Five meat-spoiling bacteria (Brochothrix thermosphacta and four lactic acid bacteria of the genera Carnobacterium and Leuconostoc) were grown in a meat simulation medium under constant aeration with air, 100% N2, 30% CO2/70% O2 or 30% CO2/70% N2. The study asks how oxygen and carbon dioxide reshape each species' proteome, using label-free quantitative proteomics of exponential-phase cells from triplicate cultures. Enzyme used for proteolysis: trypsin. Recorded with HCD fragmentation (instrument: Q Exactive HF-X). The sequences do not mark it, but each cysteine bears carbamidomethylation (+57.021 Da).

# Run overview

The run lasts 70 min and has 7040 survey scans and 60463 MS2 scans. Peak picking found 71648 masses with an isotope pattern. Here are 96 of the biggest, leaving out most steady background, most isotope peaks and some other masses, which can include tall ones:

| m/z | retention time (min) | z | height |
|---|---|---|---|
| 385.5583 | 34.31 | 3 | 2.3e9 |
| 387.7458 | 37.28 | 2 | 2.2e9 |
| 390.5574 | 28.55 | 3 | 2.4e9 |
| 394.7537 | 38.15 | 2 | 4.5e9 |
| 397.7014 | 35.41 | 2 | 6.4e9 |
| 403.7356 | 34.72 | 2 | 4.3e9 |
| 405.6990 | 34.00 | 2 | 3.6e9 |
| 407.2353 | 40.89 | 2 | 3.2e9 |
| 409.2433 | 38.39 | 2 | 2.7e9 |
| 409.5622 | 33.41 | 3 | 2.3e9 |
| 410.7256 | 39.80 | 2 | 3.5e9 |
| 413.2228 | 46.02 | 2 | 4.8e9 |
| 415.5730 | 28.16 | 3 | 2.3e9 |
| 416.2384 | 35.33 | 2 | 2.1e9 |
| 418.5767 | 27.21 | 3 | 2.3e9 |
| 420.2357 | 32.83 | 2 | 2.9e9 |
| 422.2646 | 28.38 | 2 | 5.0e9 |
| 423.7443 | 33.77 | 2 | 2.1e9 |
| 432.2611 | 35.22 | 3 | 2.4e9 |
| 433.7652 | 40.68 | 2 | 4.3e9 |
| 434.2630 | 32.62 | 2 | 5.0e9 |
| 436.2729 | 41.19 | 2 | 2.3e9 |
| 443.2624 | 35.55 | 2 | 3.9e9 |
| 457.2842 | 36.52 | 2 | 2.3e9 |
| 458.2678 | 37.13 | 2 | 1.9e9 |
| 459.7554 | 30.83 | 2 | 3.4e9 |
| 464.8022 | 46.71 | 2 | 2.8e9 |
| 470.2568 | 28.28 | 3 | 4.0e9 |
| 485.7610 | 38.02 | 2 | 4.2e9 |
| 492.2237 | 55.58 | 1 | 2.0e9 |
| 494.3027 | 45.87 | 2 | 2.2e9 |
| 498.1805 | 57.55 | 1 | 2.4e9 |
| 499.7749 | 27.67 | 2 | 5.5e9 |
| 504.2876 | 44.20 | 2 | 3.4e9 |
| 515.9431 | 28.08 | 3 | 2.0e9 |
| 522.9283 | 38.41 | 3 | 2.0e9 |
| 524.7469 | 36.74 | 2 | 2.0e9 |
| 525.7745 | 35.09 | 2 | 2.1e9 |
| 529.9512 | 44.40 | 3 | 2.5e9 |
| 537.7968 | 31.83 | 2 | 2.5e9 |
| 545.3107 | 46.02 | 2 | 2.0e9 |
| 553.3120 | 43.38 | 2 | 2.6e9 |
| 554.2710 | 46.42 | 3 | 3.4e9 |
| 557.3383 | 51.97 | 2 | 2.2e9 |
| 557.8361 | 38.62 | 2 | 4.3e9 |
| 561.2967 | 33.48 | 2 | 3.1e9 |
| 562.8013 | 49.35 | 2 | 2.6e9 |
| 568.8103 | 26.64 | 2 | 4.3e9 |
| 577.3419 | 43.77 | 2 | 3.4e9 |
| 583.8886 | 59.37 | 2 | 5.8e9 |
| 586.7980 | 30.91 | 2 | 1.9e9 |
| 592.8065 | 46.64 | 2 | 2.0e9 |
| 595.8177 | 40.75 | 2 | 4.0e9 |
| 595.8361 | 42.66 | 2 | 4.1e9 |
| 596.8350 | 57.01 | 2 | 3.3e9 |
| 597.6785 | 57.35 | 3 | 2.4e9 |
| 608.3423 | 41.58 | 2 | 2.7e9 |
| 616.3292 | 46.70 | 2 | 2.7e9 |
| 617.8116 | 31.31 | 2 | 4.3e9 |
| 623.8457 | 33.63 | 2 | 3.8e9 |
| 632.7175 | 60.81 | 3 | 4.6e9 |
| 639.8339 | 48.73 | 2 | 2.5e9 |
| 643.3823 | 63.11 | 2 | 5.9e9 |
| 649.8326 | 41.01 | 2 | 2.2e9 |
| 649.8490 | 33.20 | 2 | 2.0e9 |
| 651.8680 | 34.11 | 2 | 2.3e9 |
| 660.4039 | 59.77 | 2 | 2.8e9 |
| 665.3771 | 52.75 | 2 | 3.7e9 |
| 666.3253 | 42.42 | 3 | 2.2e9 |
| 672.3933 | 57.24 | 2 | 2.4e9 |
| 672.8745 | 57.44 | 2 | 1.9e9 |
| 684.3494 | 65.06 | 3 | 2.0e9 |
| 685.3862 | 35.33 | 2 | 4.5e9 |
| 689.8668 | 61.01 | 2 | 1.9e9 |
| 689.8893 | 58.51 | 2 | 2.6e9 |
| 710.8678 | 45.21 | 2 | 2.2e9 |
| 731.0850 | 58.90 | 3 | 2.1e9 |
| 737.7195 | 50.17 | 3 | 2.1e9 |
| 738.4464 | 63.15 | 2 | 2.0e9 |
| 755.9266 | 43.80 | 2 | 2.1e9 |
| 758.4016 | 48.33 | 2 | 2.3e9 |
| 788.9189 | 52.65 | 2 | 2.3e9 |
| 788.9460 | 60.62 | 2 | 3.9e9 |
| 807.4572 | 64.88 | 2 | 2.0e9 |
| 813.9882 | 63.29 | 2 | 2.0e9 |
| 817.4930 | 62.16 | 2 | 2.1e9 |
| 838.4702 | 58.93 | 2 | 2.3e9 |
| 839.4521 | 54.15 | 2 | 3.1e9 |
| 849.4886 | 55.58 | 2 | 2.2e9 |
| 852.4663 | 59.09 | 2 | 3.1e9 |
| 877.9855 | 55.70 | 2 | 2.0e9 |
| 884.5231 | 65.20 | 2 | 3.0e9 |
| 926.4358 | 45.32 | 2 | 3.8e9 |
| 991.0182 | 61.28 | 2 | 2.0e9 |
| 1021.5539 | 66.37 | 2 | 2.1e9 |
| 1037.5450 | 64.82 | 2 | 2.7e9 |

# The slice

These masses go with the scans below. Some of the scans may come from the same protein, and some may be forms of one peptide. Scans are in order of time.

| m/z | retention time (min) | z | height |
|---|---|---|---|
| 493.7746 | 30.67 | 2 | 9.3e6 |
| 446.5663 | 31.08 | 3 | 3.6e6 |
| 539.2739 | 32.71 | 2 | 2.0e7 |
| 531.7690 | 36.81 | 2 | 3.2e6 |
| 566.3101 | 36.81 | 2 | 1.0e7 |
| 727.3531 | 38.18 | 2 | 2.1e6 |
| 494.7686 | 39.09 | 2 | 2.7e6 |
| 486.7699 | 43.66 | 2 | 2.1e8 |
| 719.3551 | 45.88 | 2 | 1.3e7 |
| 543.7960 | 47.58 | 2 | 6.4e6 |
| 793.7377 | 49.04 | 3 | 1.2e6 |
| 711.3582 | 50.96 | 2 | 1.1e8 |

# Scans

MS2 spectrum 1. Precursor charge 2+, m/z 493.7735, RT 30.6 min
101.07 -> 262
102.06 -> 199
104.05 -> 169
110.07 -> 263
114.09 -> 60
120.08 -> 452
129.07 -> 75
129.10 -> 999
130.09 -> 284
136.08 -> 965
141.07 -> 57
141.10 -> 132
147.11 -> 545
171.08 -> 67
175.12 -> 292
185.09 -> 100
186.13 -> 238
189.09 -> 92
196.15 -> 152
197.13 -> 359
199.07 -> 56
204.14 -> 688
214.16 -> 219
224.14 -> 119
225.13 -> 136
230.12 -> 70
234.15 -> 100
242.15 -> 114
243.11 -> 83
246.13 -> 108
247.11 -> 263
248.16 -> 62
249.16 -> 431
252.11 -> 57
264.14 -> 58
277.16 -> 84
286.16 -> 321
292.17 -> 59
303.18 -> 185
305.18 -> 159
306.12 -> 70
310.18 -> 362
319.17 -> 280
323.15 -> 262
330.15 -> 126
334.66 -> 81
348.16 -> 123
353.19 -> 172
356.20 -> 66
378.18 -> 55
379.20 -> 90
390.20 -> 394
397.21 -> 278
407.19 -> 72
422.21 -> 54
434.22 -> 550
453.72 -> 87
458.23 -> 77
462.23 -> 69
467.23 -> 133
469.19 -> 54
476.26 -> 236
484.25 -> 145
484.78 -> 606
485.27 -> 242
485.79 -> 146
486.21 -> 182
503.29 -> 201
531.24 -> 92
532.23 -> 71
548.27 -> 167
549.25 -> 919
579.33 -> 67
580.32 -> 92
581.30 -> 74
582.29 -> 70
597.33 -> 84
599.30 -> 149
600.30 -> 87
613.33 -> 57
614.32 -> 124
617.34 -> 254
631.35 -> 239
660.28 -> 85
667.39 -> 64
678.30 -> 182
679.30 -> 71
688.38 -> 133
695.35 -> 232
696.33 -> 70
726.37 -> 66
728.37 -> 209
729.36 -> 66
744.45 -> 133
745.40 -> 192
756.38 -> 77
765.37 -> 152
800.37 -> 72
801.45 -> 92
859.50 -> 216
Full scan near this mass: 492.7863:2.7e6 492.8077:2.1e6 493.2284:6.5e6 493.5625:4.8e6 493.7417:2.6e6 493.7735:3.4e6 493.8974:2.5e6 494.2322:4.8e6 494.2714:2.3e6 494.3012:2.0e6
Peak labels:
147.11 → y1 +K
204.14 → y2 +G
319.17 → y3 +D
390.20 → y4 +A
503.29 → y5 +I
617.34 → y6 +N
745.40 → y7 +Q
242.15 → b2 +QL
129.10 → y1-H2O
130.09 → y1-NH3
186.13 → y2-H2O
728.37 → y7-NH3
224.14 → b2-H2O
225.13 → b2-NH3
353.19 → b3-NH3
467.23 → b4-NH3
579.33 → b5-H2O
580.32 → b5-NH3
101.07 → a1
214.16 → a2
484.78 → parent-H2O(2+)
485.27 → parent-NH3(2+)
356.20 → int LQN
Leading candidate: QLQNIADGK (99%)
Probably co-isolated: ANHYLNSEDMQR/3 at m/z 493.23, with y1 175.12, b3 323.15, y3 434.22, b4 486.21, y4 549.25, b5 599.30

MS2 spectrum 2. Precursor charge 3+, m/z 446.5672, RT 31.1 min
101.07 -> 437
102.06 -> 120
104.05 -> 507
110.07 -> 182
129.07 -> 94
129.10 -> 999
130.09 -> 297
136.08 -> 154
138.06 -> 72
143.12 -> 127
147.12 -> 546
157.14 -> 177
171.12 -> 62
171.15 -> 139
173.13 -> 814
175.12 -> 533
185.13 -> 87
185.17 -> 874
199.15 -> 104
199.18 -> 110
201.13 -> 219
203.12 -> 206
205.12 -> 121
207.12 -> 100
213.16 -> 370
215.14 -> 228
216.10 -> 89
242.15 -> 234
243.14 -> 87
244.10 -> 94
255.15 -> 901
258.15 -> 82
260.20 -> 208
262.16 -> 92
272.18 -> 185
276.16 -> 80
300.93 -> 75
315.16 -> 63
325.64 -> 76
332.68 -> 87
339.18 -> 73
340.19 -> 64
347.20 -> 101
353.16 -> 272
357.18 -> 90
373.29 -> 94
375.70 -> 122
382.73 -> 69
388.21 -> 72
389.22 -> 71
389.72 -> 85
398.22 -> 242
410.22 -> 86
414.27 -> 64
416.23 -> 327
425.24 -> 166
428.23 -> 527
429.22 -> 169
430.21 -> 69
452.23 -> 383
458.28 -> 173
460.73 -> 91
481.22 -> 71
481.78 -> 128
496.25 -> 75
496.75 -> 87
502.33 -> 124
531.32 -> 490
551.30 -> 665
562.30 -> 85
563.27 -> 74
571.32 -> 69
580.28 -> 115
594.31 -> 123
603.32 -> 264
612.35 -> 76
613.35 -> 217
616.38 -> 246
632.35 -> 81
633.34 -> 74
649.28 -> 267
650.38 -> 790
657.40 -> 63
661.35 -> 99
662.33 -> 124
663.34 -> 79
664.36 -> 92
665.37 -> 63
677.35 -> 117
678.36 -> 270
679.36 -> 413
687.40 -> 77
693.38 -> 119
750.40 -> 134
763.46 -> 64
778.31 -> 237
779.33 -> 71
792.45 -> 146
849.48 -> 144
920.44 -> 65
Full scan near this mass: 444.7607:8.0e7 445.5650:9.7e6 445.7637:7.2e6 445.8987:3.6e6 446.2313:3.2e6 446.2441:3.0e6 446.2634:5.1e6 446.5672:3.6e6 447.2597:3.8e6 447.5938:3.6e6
Peak labels:
147.12 → y1 +K
260.20 → y2 +I
373.29 → y3 +I
502.33 → y4 +E
616.38 → y5 +N
603.32 → y10(2+)
325.64 → b5(2+)
129.10 → y1-H2O
130.09 → y1-NH3
571.32 → y10-CH4SO(2+)
594.31 → y10-H2O(2+)
101.07 → imm. Q
102.06 → imm. E
104.05 → imm. M
Leading candidate: MKQM(+15.99)DANEIIK selected as M+1 (90%)

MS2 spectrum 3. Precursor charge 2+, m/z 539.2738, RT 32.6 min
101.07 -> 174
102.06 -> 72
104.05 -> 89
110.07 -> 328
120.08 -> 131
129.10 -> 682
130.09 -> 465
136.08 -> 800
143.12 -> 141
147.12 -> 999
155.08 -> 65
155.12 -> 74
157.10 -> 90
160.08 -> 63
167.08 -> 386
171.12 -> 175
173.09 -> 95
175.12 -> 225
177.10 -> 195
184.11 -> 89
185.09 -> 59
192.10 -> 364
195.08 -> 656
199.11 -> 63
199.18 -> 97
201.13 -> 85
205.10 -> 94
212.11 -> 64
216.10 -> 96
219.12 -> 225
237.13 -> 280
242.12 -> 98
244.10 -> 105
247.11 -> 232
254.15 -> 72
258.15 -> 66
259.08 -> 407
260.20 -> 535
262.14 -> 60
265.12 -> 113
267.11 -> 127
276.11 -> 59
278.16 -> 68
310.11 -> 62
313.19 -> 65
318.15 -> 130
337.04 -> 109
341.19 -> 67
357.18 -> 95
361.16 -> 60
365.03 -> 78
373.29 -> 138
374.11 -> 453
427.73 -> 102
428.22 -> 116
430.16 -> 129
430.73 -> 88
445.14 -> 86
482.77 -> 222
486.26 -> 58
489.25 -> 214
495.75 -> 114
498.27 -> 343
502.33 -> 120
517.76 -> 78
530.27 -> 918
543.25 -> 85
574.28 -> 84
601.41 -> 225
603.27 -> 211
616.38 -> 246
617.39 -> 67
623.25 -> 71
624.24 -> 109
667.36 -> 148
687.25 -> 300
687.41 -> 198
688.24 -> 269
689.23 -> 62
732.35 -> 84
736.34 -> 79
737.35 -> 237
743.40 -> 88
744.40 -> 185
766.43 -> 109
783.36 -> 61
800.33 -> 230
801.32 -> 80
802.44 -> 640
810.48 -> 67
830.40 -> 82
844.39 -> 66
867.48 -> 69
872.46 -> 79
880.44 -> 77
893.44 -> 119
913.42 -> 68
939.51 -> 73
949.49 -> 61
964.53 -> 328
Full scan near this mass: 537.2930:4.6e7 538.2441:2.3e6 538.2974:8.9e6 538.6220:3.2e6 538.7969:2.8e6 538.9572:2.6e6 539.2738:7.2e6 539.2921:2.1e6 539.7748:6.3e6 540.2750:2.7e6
Peak labels:
147.12 → y1 +K
260.20 → y2 +I
373.29 → y3 +I
502.33 → y4 +E
616.38 → y5 +N
687.41 → y6 +A
802.44 → y7 +D
949.49 → y8 +M(+15.99)
276.11 → b2 +QM(+15.99)
129.10 → y1-H2O
130.09 → y1-NH3
212.11 → b2-CH4SO
259.08 → b2-NH3
374.11 → b3-NH3
445.14 → b4-NH3
687.25 → b6-H2O
688.24 → b6-NH3
800.33 → b7-H2O
801.32 → b7-NH3
913.42 → b8-H2O
101.07 → a1
530.27 → parent-H2O(2+)
357.18 → int NEI
428.22 → int ANEI
430.16 → int DANE
102.06 → imm. E
104.05 → imm. M
Leading candidate: QM(+15.99)DANEIIK (99%)
Probably co-isolated: SPGVYFHDR/2 at m/z 539.27, with y1 175.12, b2 185.09, b3 242.12, b4 341.19, y4 574.28, y5 737.35, y7 893.44

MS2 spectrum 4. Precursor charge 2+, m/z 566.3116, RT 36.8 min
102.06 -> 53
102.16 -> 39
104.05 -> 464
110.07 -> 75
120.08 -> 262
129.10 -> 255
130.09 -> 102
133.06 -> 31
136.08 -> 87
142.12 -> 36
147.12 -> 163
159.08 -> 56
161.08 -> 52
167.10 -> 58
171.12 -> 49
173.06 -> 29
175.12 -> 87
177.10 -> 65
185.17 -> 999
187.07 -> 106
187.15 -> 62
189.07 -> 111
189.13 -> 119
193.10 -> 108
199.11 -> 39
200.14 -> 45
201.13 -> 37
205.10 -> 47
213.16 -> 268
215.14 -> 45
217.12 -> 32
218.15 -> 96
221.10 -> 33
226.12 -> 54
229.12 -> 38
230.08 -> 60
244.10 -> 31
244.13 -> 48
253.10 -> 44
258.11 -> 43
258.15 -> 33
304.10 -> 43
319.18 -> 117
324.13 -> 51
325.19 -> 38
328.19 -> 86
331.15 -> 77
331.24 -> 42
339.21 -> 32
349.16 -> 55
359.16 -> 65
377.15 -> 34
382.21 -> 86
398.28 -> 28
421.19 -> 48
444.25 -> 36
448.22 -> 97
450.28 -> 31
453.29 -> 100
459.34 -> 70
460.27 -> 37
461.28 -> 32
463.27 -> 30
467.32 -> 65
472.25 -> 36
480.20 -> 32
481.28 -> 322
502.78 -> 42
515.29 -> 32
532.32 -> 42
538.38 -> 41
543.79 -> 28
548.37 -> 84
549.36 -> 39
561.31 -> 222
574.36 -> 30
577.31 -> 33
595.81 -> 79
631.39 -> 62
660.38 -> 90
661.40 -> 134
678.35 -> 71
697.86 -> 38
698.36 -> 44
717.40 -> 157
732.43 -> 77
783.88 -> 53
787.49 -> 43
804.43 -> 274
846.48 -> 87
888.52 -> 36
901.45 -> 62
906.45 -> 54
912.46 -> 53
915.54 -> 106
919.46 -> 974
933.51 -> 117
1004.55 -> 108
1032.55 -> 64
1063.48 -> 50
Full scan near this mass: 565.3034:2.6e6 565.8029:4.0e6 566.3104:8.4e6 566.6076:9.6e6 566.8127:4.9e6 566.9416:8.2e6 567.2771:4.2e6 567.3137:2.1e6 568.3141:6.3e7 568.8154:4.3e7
Peak labels:
175.12 → y1 +R
319.18 → y3 +GS
448.22 → y4 +E
561.31 → y5 +I
660.38 → y6 +V
717.40 → y7 +G
804.43 → y8 +S
919.46 → y9 +D
1032.55 → y10 +I
213.16 → b2 +VI
328.19 → b3 +D
472.25 → b5 +SG
901.45 → y9-H2O
185.17 → a2
444.25 → a5
226.12 → int SGV-H2O
244.13 → int SGV
359.16 → int DSGV
102.06 → imm. E
Leading candidate: VIDSGVIEGSR (99%)
Probably co-isolated: MGDGFGEASNASDKLAK/3 at m/z 566.61, with y1 147.12, b2 189.07, y2 218.15, b3 304.10, y3 331.24, y4 459.34, y5 574.36, y6 661.40, y7 732.43, y8 846.48, y9 933.51, y10 1004.55

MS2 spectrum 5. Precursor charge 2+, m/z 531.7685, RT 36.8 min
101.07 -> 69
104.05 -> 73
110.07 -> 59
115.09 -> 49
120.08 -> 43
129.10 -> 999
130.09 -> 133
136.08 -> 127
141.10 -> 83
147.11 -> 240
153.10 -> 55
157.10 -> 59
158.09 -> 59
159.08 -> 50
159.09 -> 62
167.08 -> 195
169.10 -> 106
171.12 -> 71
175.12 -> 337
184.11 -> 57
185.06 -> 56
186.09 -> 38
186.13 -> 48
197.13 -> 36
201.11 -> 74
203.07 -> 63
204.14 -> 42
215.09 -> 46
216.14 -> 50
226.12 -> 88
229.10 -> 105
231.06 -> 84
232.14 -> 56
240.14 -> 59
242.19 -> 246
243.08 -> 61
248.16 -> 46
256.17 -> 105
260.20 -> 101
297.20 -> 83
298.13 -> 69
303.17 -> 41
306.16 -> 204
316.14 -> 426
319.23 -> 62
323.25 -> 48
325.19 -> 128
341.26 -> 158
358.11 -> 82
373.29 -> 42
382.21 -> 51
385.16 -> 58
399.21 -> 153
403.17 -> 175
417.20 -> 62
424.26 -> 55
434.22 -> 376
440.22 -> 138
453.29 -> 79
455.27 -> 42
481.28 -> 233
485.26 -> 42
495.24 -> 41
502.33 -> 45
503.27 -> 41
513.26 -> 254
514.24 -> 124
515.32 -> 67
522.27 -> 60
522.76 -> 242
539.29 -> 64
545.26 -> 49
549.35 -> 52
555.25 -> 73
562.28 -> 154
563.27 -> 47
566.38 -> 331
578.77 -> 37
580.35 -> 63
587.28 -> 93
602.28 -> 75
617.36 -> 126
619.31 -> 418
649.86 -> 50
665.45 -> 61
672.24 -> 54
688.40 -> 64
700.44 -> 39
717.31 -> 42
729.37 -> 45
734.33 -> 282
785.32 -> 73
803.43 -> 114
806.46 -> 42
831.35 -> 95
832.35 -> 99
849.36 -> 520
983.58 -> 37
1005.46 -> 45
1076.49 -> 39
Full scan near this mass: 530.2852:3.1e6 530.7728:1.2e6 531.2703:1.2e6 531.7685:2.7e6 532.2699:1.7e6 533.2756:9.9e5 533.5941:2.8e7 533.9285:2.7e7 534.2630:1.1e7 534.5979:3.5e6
Against scan 3, the neutral mass is about 15.01 Da lighter. Recurring here: scan 3's y1, y2, y3 and y4.
Peak labels:
147.11 → y1 +K
260.20 → y2 +I
373.29 → y3 +I
502.33 → y4 +E
617.36 → y5 +N(+0.98)
688.40 → y6 +A
803.43 → y7 +D
129.10 → y1-H2O
130.09 → y1-NH3
242.19 → y2-H2O
243.08 → b2-NH3
672.24 → b6-H2O
101.07 → a1
522.76 → parent-H2O(2+)
104.05 → imm. M
Leading candidate: QMDAN(+0.98)EIIK (90%)

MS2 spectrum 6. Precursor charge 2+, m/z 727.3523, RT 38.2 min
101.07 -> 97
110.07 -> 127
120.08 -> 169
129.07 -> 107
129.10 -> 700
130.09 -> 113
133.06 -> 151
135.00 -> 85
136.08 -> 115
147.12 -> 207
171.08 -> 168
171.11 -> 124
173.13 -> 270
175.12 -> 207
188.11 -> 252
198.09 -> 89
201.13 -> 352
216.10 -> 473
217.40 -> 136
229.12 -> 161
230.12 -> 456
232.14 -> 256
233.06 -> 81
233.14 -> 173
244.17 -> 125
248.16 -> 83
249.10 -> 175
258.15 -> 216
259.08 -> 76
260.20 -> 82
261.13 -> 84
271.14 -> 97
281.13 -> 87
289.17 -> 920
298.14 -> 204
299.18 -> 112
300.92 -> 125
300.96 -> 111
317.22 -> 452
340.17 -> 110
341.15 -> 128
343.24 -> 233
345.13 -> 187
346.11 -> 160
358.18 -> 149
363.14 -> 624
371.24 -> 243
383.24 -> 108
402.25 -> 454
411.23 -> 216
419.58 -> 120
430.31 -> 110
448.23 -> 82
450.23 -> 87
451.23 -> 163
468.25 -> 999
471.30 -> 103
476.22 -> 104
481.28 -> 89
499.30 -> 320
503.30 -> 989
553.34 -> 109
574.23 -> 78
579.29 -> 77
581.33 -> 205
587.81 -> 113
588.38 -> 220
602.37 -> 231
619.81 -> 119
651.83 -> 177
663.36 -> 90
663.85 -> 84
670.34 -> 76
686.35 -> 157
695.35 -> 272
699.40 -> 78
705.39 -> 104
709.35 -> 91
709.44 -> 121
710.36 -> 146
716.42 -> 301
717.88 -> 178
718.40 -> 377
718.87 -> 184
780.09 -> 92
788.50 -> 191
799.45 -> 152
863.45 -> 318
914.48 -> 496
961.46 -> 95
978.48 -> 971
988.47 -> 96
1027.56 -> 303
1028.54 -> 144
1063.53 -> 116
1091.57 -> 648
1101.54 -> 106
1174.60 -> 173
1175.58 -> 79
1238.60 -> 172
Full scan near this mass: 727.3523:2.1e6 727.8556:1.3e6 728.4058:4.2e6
Peak labels:
175.12 → y1 +R
232.14 → y2 +G
289.17 → y3 +G
402.25 → y4 +L
503.30 → y5 +T
602.37 → y6 +V
716.42 → y7 +N
863.45 → y8 +M(+15.99)
978.48 → y9 +D
1091.57 → y10 +I
1238.60 → y11 +M(+15.99)
619.81 → y11(2+)
216.10 → b2 +NT
363.14 → b3 +M(+15.99)
476.22 → b4 +I
914.48 → y9-CH4SO
961.46 → y9-NH3
1174.60 → y11-CH4SO
587.81 → y11-CH4SO(2+)
198.09 → b2-H2O
345.13 → b3-H2O
346.11 → b3-NH3
1101.54 → b10-CH4SO
188.11 → a2
448.23 → a4
695.35 → parent-CH4SO(2+)
371.24 → int VTLG
Leading candidate: NTM(+15.99)IDM(+15.99)NVTLGGR (99%)

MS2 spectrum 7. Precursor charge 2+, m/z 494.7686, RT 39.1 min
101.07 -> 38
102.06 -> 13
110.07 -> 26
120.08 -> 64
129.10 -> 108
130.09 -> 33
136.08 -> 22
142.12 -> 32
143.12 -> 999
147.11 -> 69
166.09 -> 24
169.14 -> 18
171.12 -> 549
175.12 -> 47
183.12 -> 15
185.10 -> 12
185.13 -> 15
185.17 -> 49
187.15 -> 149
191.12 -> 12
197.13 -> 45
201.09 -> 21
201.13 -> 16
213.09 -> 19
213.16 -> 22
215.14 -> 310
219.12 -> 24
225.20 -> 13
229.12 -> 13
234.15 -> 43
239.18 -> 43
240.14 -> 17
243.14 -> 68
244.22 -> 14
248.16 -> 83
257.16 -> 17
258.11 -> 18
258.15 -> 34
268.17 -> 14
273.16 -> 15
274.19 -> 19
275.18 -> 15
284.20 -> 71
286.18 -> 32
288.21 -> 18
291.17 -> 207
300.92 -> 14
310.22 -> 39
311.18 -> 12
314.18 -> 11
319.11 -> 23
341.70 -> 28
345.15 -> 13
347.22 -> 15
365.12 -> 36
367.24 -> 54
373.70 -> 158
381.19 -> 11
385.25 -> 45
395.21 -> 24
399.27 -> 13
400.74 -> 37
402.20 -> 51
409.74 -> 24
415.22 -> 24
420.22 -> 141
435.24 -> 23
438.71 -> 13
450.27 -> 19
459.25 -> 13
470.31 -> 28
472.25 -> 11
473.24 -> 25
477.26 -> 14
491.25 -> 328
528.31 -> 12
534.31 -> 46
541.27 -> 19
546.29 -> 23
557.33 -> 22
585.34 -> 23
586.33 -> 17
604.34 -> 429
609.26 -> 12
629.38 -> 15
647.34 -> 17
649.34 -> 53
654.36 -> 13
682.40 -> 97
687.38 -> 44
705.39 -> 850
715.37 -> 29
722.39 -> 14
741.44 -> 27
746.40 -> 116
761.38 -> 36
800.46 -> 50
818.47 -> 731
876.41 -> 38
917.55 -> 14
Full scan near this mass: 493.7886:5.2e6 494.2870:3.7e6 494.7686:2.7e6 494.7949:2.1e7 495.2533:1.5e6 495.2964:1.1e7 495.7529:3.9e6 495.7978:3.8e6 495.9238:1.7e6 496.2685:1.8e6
Peak labels:
175.12 → y1 +R
288.21 → y2 +I
435.24 → y3 +M(+15.99)
534.31 → y4 +V
649.34 → y5 +D
746.40 → y6 +P
373.70 → y6(2+)
243.14 → b2 +IE
470.31 → y4-CH4SO
585.34 → y5-CH4SO
682.40 → y6-CH4SO
341.70 → y6-CH4SO(2+)
215.14 → a2
102.06 → imm. E
Leading candidate: IEPDVM(+15.99)IR (90%)
Probably co-isolated: AVITLAEGSK/2 at m/z 494.79, with y1 147.11, b2 171.12, y2 234.15, b3 284.20, y3 291.17, b4 385.25, y4 420.22, y5 491.25, y6 604.34, y7 705.39, y8 818.47

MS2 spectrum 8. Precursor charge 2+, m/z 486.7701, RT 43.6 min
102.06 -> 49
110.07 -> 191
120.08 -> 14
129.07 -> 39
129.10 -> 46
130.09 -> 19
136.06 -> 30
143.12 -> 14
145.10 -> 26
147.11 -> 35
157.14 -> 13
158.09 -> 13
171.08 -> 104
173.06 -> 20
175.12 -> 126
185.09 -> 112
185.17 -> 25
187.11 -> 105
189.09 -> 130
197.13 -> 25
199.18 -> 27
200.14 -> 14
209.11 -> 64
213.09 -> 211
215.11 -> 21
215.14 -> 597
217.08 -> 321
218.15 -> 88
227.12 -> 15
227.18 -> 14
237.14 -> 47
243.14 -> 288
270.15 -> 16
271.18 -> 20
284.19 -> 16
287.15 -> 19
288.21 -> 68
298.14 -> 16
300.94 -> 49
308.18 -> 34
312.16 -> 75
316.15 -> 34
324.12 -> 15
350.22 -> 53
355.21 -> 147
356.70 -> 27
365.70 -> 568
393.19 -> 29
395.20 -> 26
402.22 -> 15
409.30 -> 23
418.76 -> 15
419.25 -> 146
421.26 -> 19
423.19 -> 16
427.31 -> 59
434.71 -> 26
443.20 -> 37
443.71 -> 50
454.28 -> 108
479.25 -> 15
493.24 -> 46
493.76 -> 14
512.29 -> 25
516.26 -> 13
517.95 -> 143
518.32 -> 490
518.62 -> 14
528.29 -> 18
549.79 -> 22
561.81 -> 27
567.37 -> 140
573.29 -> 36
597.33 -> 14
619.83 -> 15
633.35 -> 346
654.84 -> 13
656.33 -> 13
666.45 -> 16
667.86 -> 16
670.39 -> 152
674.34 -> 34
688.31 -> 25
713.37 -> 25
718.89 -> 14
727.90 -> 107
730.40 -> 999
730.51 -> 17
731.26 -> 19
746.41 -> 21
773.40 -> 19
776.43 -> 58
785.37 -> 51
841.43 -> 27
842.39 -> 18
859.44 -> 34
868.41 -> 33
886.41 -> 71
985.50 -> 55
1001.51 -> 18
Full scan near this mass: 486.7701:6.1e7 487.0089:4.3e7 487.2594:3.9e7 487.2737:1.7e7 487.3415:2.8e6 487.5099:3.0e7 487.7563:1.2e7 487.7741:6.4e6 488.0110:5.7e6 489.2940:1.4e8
Against scan 7, the neutral mass is about 16.00 Da lighter. Recurring here: scan 7's b2, y1 and y2. Moved by the same mass, divided by the ion's charge: that scan's y3 to 419.25, y4 to 518.32, y5 to 633.35, y6 to 730.40, y6(2+) to 365.70.
Peak labels:
175.12 → y1 +R
288.21 → y2 +I
419.25 → y3 +M
518.32 → y4 +V
633.35 → y5 +D
730.40 → y6 +P
365.70 → y6(2+)
859.44 → y7 +E
243.14 → b2 +IE
158.09 → y1-NH3
271.18 → y2-NH3
402.22 → y3-NH3
308.18 → y5-H2O(2+)
713.37 → y6-NH3
356.70 → y6-H2O(2+)
841.43 → y7-H2O
215.14 → a2
185.09 → int PD-CO
187.11 → int DV-CO
213.09 → int PD
215.11 → int DV
312.16 → int PDV
443.20 → int PDVM
102.06 → imm. E
Leading candidate: IEPDVMIR (99%)

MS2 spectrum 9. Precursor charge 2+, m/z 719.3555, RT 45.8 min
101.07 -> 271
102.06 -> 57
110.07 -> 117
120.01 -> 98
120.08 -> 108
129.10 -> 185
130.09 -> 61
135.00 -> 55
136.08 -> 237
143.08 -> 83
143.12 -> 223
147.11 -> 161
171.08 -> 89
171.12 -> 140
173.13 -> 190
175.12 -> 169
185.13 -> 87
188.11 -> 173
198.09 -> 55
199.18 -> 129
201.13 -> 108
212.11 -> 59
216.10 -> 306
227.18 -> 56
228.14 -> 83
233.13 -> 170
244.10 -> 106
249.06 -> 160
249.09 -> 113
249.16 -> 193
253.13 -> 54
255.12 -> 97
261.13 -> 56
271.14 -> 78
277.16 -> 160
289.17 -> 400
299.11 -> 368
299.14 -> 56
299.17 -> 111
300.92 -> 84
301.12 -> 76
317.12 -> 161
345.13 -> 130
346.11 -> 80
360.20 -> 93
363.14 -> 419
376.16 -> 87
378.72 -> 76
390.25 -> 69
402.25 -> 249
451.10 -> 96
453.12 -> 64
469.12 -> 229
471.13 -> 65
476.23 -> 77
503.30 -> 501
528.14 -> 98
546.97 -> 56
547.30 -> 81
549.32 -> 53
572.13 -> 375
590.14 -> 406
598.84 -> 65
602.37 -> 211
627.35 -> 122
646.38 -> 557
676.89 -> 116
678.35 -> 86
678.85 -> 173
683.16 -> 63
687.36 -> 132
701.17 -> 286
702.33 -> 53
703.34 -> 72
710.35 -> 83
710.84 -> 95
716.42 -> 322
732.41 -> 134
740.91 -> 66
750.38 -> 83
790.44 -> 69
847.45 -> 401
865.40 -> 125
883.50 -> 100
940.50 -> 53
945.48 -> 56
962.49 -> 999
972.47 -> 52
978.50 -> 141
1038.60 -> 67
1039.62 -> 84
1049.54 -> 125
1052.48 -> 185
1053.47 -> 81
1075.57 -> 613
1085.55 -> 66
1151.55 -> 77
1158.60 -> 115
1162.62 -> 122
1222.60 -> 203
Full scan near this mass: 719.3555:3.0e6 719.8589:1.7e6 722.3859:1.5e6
Against scan 6, the neutral mass is about 15.99 Da lighter. The peaks in common include scan 6's b3, b4, y1, y3, y4, y5, y6 and y7. Shifted by that mass: scan 6's y8 to 847.45, y9 to 962.49, y10 to 1075.57, y11 to 1222.60.
Peak labels:
175.12 → y1 +R
289.17 → y3 +GG
402.25 → y4 +L
503.30 → y5 +T
602.37 → y6 +V
716.42 → y7 +N
847.45 → y8 +M
962.49 → y9 +D
1075.57 → y10 +I
1222.60 → y11 +M(+15.99)
216.10 → b2 +NT
363.14 → b3 +M(+15.99)
476.23 → b4 +I
198.09 → b2-H2O
299.14 → b3-CH4SO
345.13 → b3-H2O
346.11 → b3-NH3
1085.55 → b10-CH4SO
188.11 → a2
687.36 → parent-CH4SO(2+)
710.35 → parent-H2O(2+)
710.84 → parent-NH3(2+)
228.14 → int LGG
376.16 → int M(+15.99)ID
Leading candidate: NTM(+15.99)IDMNVTLGGR (99%)
Probably co-isolated: YILAIDQGTTSTR/2 at m/z 719.89, with b2 277.16, b3 390.25, y7 750.38, y9 978.50, y10 1049.54, y11 1162.62

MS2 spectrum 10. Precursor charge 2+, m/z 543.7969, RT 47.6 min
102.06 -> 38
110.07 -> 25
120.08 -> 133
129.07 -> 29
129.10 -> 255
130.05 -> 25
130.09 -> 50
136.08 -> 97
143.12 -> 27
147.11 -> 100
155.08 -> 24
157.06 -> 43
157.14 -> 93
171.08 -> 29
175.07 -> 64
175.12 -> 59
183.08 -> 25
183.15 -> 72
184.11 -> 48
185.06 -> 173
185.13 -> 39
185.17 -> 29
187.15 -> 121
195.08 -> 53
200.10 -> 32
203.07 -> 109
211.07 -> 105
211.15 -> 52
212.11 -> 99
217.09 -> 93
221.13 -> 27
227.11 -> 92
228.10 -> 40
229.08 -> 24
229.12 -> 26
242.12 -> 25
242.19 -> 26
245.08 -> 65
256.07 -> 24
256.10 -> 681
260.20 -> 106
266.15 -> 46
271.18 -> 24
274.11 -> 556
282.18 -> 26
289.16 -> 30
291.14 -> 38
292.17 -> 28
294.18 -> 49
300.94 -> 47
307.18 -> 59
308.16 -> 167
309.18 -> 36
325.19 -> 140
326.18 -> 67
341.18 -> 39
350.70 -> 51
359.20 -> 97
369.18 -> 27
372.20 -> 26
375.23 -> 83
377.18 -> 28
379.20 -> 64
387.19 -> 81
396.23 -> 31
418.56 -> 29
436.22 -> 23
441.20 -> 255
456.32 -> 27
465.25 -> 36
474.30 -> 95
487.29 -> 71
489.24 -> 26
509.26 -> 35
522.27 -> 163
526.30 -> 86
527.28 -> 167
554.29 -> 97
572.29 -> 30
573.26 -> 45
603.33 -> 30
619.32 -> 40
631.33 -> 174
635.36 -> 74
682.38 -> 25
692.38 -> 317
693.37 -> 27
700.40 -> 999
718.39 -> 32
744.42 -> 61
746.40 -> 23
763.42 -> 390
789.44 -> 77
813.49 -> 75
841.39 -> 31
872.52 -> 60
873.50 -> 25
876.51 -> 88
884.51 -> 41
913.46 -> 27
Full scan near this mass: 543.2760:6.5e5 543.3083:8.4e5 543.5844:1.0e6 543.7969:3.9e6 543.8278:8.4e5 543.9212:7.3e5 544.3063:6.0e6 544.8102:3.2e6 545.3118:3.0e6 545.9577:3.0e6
Peak labels:
147.11 → y1 +K
260.20 → y2 +L
375.23 → y3 +D
474.30 → y4 +V
700.40 → y6 +PE
350.70 → y6(2+)
813.49 → y7 +I
884.51 → y8 +A
203.07 → b2 +N(+0.98)S
274.11 → b3 +A
387.19 → b4 +I
129.10 → y1-H2O
130.09 → y1-NH3
242.19 → y2-H2O
682.38 → y6-H2O
185.06 → b2-H2O
256.10 → b3-H2O
369.18 → b4-H2O
175.07 → a2
359.20 → a4
282.18 → int AIP
308.16 → int PEV-H2O
326.18 → int PEV
441.20 → int PEVD
554.29 → int PEVDL
102.06 → imm. E
Leading candidate: N(+0.98)SAIPEVDLK (99%)

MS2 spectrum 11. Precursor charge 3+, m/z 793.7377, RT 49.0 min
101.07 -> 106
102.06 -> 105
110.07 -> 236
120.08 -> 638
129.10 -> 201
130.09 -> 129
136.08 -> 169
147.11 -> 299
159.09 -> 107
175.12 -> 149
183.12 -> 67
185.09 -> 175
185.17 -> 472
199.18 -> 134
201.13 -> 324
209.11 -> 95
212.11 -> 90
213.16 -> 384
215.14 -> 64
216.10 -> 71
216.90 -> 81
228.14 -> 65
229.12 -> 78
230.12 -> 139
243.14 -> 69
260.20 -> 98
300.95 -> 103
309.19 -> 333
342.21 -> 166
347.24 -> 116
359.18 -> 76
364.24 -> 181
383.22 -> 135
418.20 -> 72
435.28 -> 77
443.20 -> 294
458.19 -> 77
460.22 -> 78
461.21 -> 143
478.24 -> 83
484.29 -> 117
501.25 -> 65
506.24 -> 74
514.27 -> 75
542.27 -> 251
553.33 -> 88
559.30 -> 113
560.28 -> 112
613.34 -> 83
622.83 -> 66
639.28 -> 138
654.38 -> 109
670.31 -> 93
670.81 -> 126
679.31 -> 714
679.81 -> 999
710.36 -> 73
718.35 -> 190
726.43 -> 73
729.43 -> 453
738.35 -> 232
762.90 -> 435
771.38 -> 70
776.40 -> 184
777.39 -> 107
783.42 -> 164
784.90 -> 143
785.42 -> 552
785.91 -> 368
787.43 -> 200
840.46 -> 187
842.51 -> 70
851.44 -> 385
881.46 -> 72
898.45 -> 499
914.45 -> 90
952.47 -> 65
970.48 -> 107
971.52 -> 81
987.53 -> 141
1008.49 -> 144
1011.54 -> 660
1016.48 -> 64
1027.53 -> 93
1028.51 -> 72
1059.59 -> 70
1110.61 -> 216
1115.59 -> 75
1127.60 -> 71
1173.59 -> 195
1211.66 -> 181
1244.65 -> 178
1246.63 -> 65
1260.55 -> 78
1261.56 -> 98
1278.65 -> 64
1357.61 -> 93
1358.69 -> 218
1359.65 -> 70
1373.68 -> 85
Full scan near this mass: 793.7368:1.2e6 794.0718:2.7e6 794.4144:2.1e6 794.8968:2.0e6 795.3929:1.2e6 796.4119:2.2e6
Peak labels:
147.11 → y1 +K
260.20 → y2 +I
347.24 → y3 +S
484.29 → y4 +H
613.34 → y5 +E
726.43 → y6 +L
840.46 → y7 +N
987.53 → y8 +F
1115.59 → y9 +Q
1244.65 → y10 +E
622.83 → y10(2+)
1008.49 → y17(2+)
718.35 → y18(3+) +H
364.24 → b3 +LLH
435.28 → b4 +A
129.10 → y1-H2O
130.09 → y1-NH3
1373.68 → y11-H2O
970.48 → b9-H2O
199.18 → a2
101.07 → imm. Q
102.06 → imm. E
110.07 → imm. H
120.08 → imm. F
136.08 → imm. Y
Leading candidate: LLHAYSESSFEQFNLEHSIK (99%)

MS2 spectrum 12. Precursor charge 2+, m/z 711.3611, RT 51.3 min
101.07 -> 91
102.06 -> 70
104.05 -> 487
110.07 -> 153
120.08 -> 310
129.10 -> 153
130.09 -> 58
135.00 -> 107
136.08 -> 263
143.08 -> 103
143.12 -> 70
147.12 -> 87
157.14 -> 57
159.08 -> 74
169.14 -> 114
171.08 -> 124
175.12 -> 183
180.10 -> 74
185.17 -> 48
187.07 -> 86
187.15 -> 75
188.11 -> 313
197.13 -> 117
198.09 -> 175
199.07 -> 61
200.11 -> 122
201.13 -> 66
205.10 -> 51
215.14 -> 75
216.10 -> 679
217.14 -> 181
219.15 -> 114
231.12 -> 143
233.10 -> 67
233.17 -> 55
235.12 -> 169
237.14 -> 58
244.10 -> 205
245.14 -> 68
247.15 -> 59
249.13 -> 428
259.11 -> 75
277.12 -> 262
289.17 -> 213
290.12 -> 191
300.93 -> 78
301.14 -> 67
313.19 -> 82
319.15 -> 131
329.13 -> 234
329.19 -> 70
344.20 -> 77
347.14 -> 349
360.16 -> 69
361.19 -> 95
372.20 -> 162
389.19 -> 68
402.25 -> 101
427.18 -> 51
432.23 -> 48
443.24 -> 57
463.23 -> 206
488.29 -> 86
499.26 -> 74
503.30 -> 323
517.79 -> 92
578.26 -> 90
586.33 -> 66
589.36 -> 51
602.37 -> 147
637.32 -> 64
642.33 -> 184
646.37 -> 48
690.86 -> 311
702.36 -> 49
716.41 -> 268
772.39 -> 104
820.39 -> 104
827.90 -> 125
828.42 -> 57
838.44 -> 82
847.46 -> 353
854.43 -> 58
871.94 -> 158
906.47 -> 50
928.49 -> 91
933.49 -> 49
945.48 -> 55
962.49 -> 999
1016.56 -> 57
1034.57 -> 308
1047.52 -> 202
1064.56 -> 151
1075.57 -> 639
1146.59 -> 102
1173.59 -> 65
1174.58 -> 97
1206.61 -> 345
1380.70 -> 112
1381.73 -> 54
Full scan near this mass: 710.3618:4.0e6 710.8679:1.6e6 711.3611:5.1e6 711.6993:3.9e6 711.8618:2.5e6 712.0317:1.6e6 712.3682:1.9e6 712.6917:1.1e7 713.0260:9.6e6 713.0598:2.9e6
Against scan 9, the neutral mass is about 15.99 Da lighter. The peaks in common include scan 9's y3, y4, y5, y6, y7, y8, y9 and y10. Moved by the same mass: scan 9's b3 to 347.14, y11 to 1206.61.
Peak labels:
175.12 → y1 +R
289.17 → y3 +GG
402.25 → y4 +L
503.30 → y5 +T
602.37 → y6 +V
716.41 → y7 +N
847.46 → y8 +M
962.49 → y9 +D
1075.57 → y10 +I
1206.61 → y11 +M
216.10 → b2 +NT
347.14 → b3 +M
198.09 → b2-H2O
199.07 → b2-NH3
329.13 → b3-H2O
188.11 → a2
319.15 → a3
187.15 → int TL-CO
197.13 → int TL-H2O
201.13 → int VT
205.10 → int TM-CO
215.14 → int TL
217.14 → int MI-CO
233.10 → int TM
245.14 → int MI
329.19 → int TLGG
360.16 → int MID
104.05 → imm. M
Leading candidate: NTMIDMNVTLGGR (99%)

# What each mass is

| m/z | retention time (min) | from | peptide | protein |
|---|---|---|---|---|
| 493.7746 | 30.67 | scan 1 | QLQNIADGK | Glutamate--cysteine ligase (A0A1D2L8S1) |
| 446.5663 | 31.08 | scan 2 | MKQM(+15.99)DANEIIK selected as M+1 | dapD |
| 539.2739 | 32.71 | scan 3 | QM(+15.99)DANEIIK | dapD |
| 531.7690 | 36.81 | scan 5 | QMDAN(+0.98)EIIK | dapD |
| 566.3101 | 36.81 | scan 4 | VIDSGVIEGSR | Glutamate--cysteine ligase (A0A1D2L8S1) |
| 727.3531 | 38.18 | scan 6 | NTM(+15.99)IDM(+15.99)NVTLGGR | dapD |
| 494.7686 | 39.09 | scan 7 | IEPDVM(+15.99)IR | dapD |
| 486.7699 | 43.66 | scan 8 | IEPDVMIR | dapD |
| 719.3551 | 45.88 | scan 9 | NTM(+15.99)IDMNVTLGGR | dapD |
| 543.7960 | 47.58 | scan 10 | N(+0.98)SAIPEVDLK | dapD |
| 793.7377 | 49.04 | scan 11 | LLHAYSESSFEQFNLEHSIK | Glutamate--cysteine ligase (A0A1D2L8S1) |
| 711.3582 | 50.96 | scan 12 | NTMIDMNVTLGGR | dapD |

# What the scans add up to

- Scans 1, 4 and 11: 3 peptides of Glutamate--cysteine ligase (CNY62_02680, A0A1D2L8S1). These scans cover residues 9-17, 232-242 and 376-395 of its 395 residues.
- Scans 2, 3, 5, 6, 7, 8, 9, 10 and 12: 5 peptides of 2,3,4,5-tetrahydropyridine-2,6-dicarboxylate N-acetyltransferase (dapD, A0A1D2KYQ9). These scans cover residues 1-11, 79-88, 94-101 and 127-139 of its 236 residues.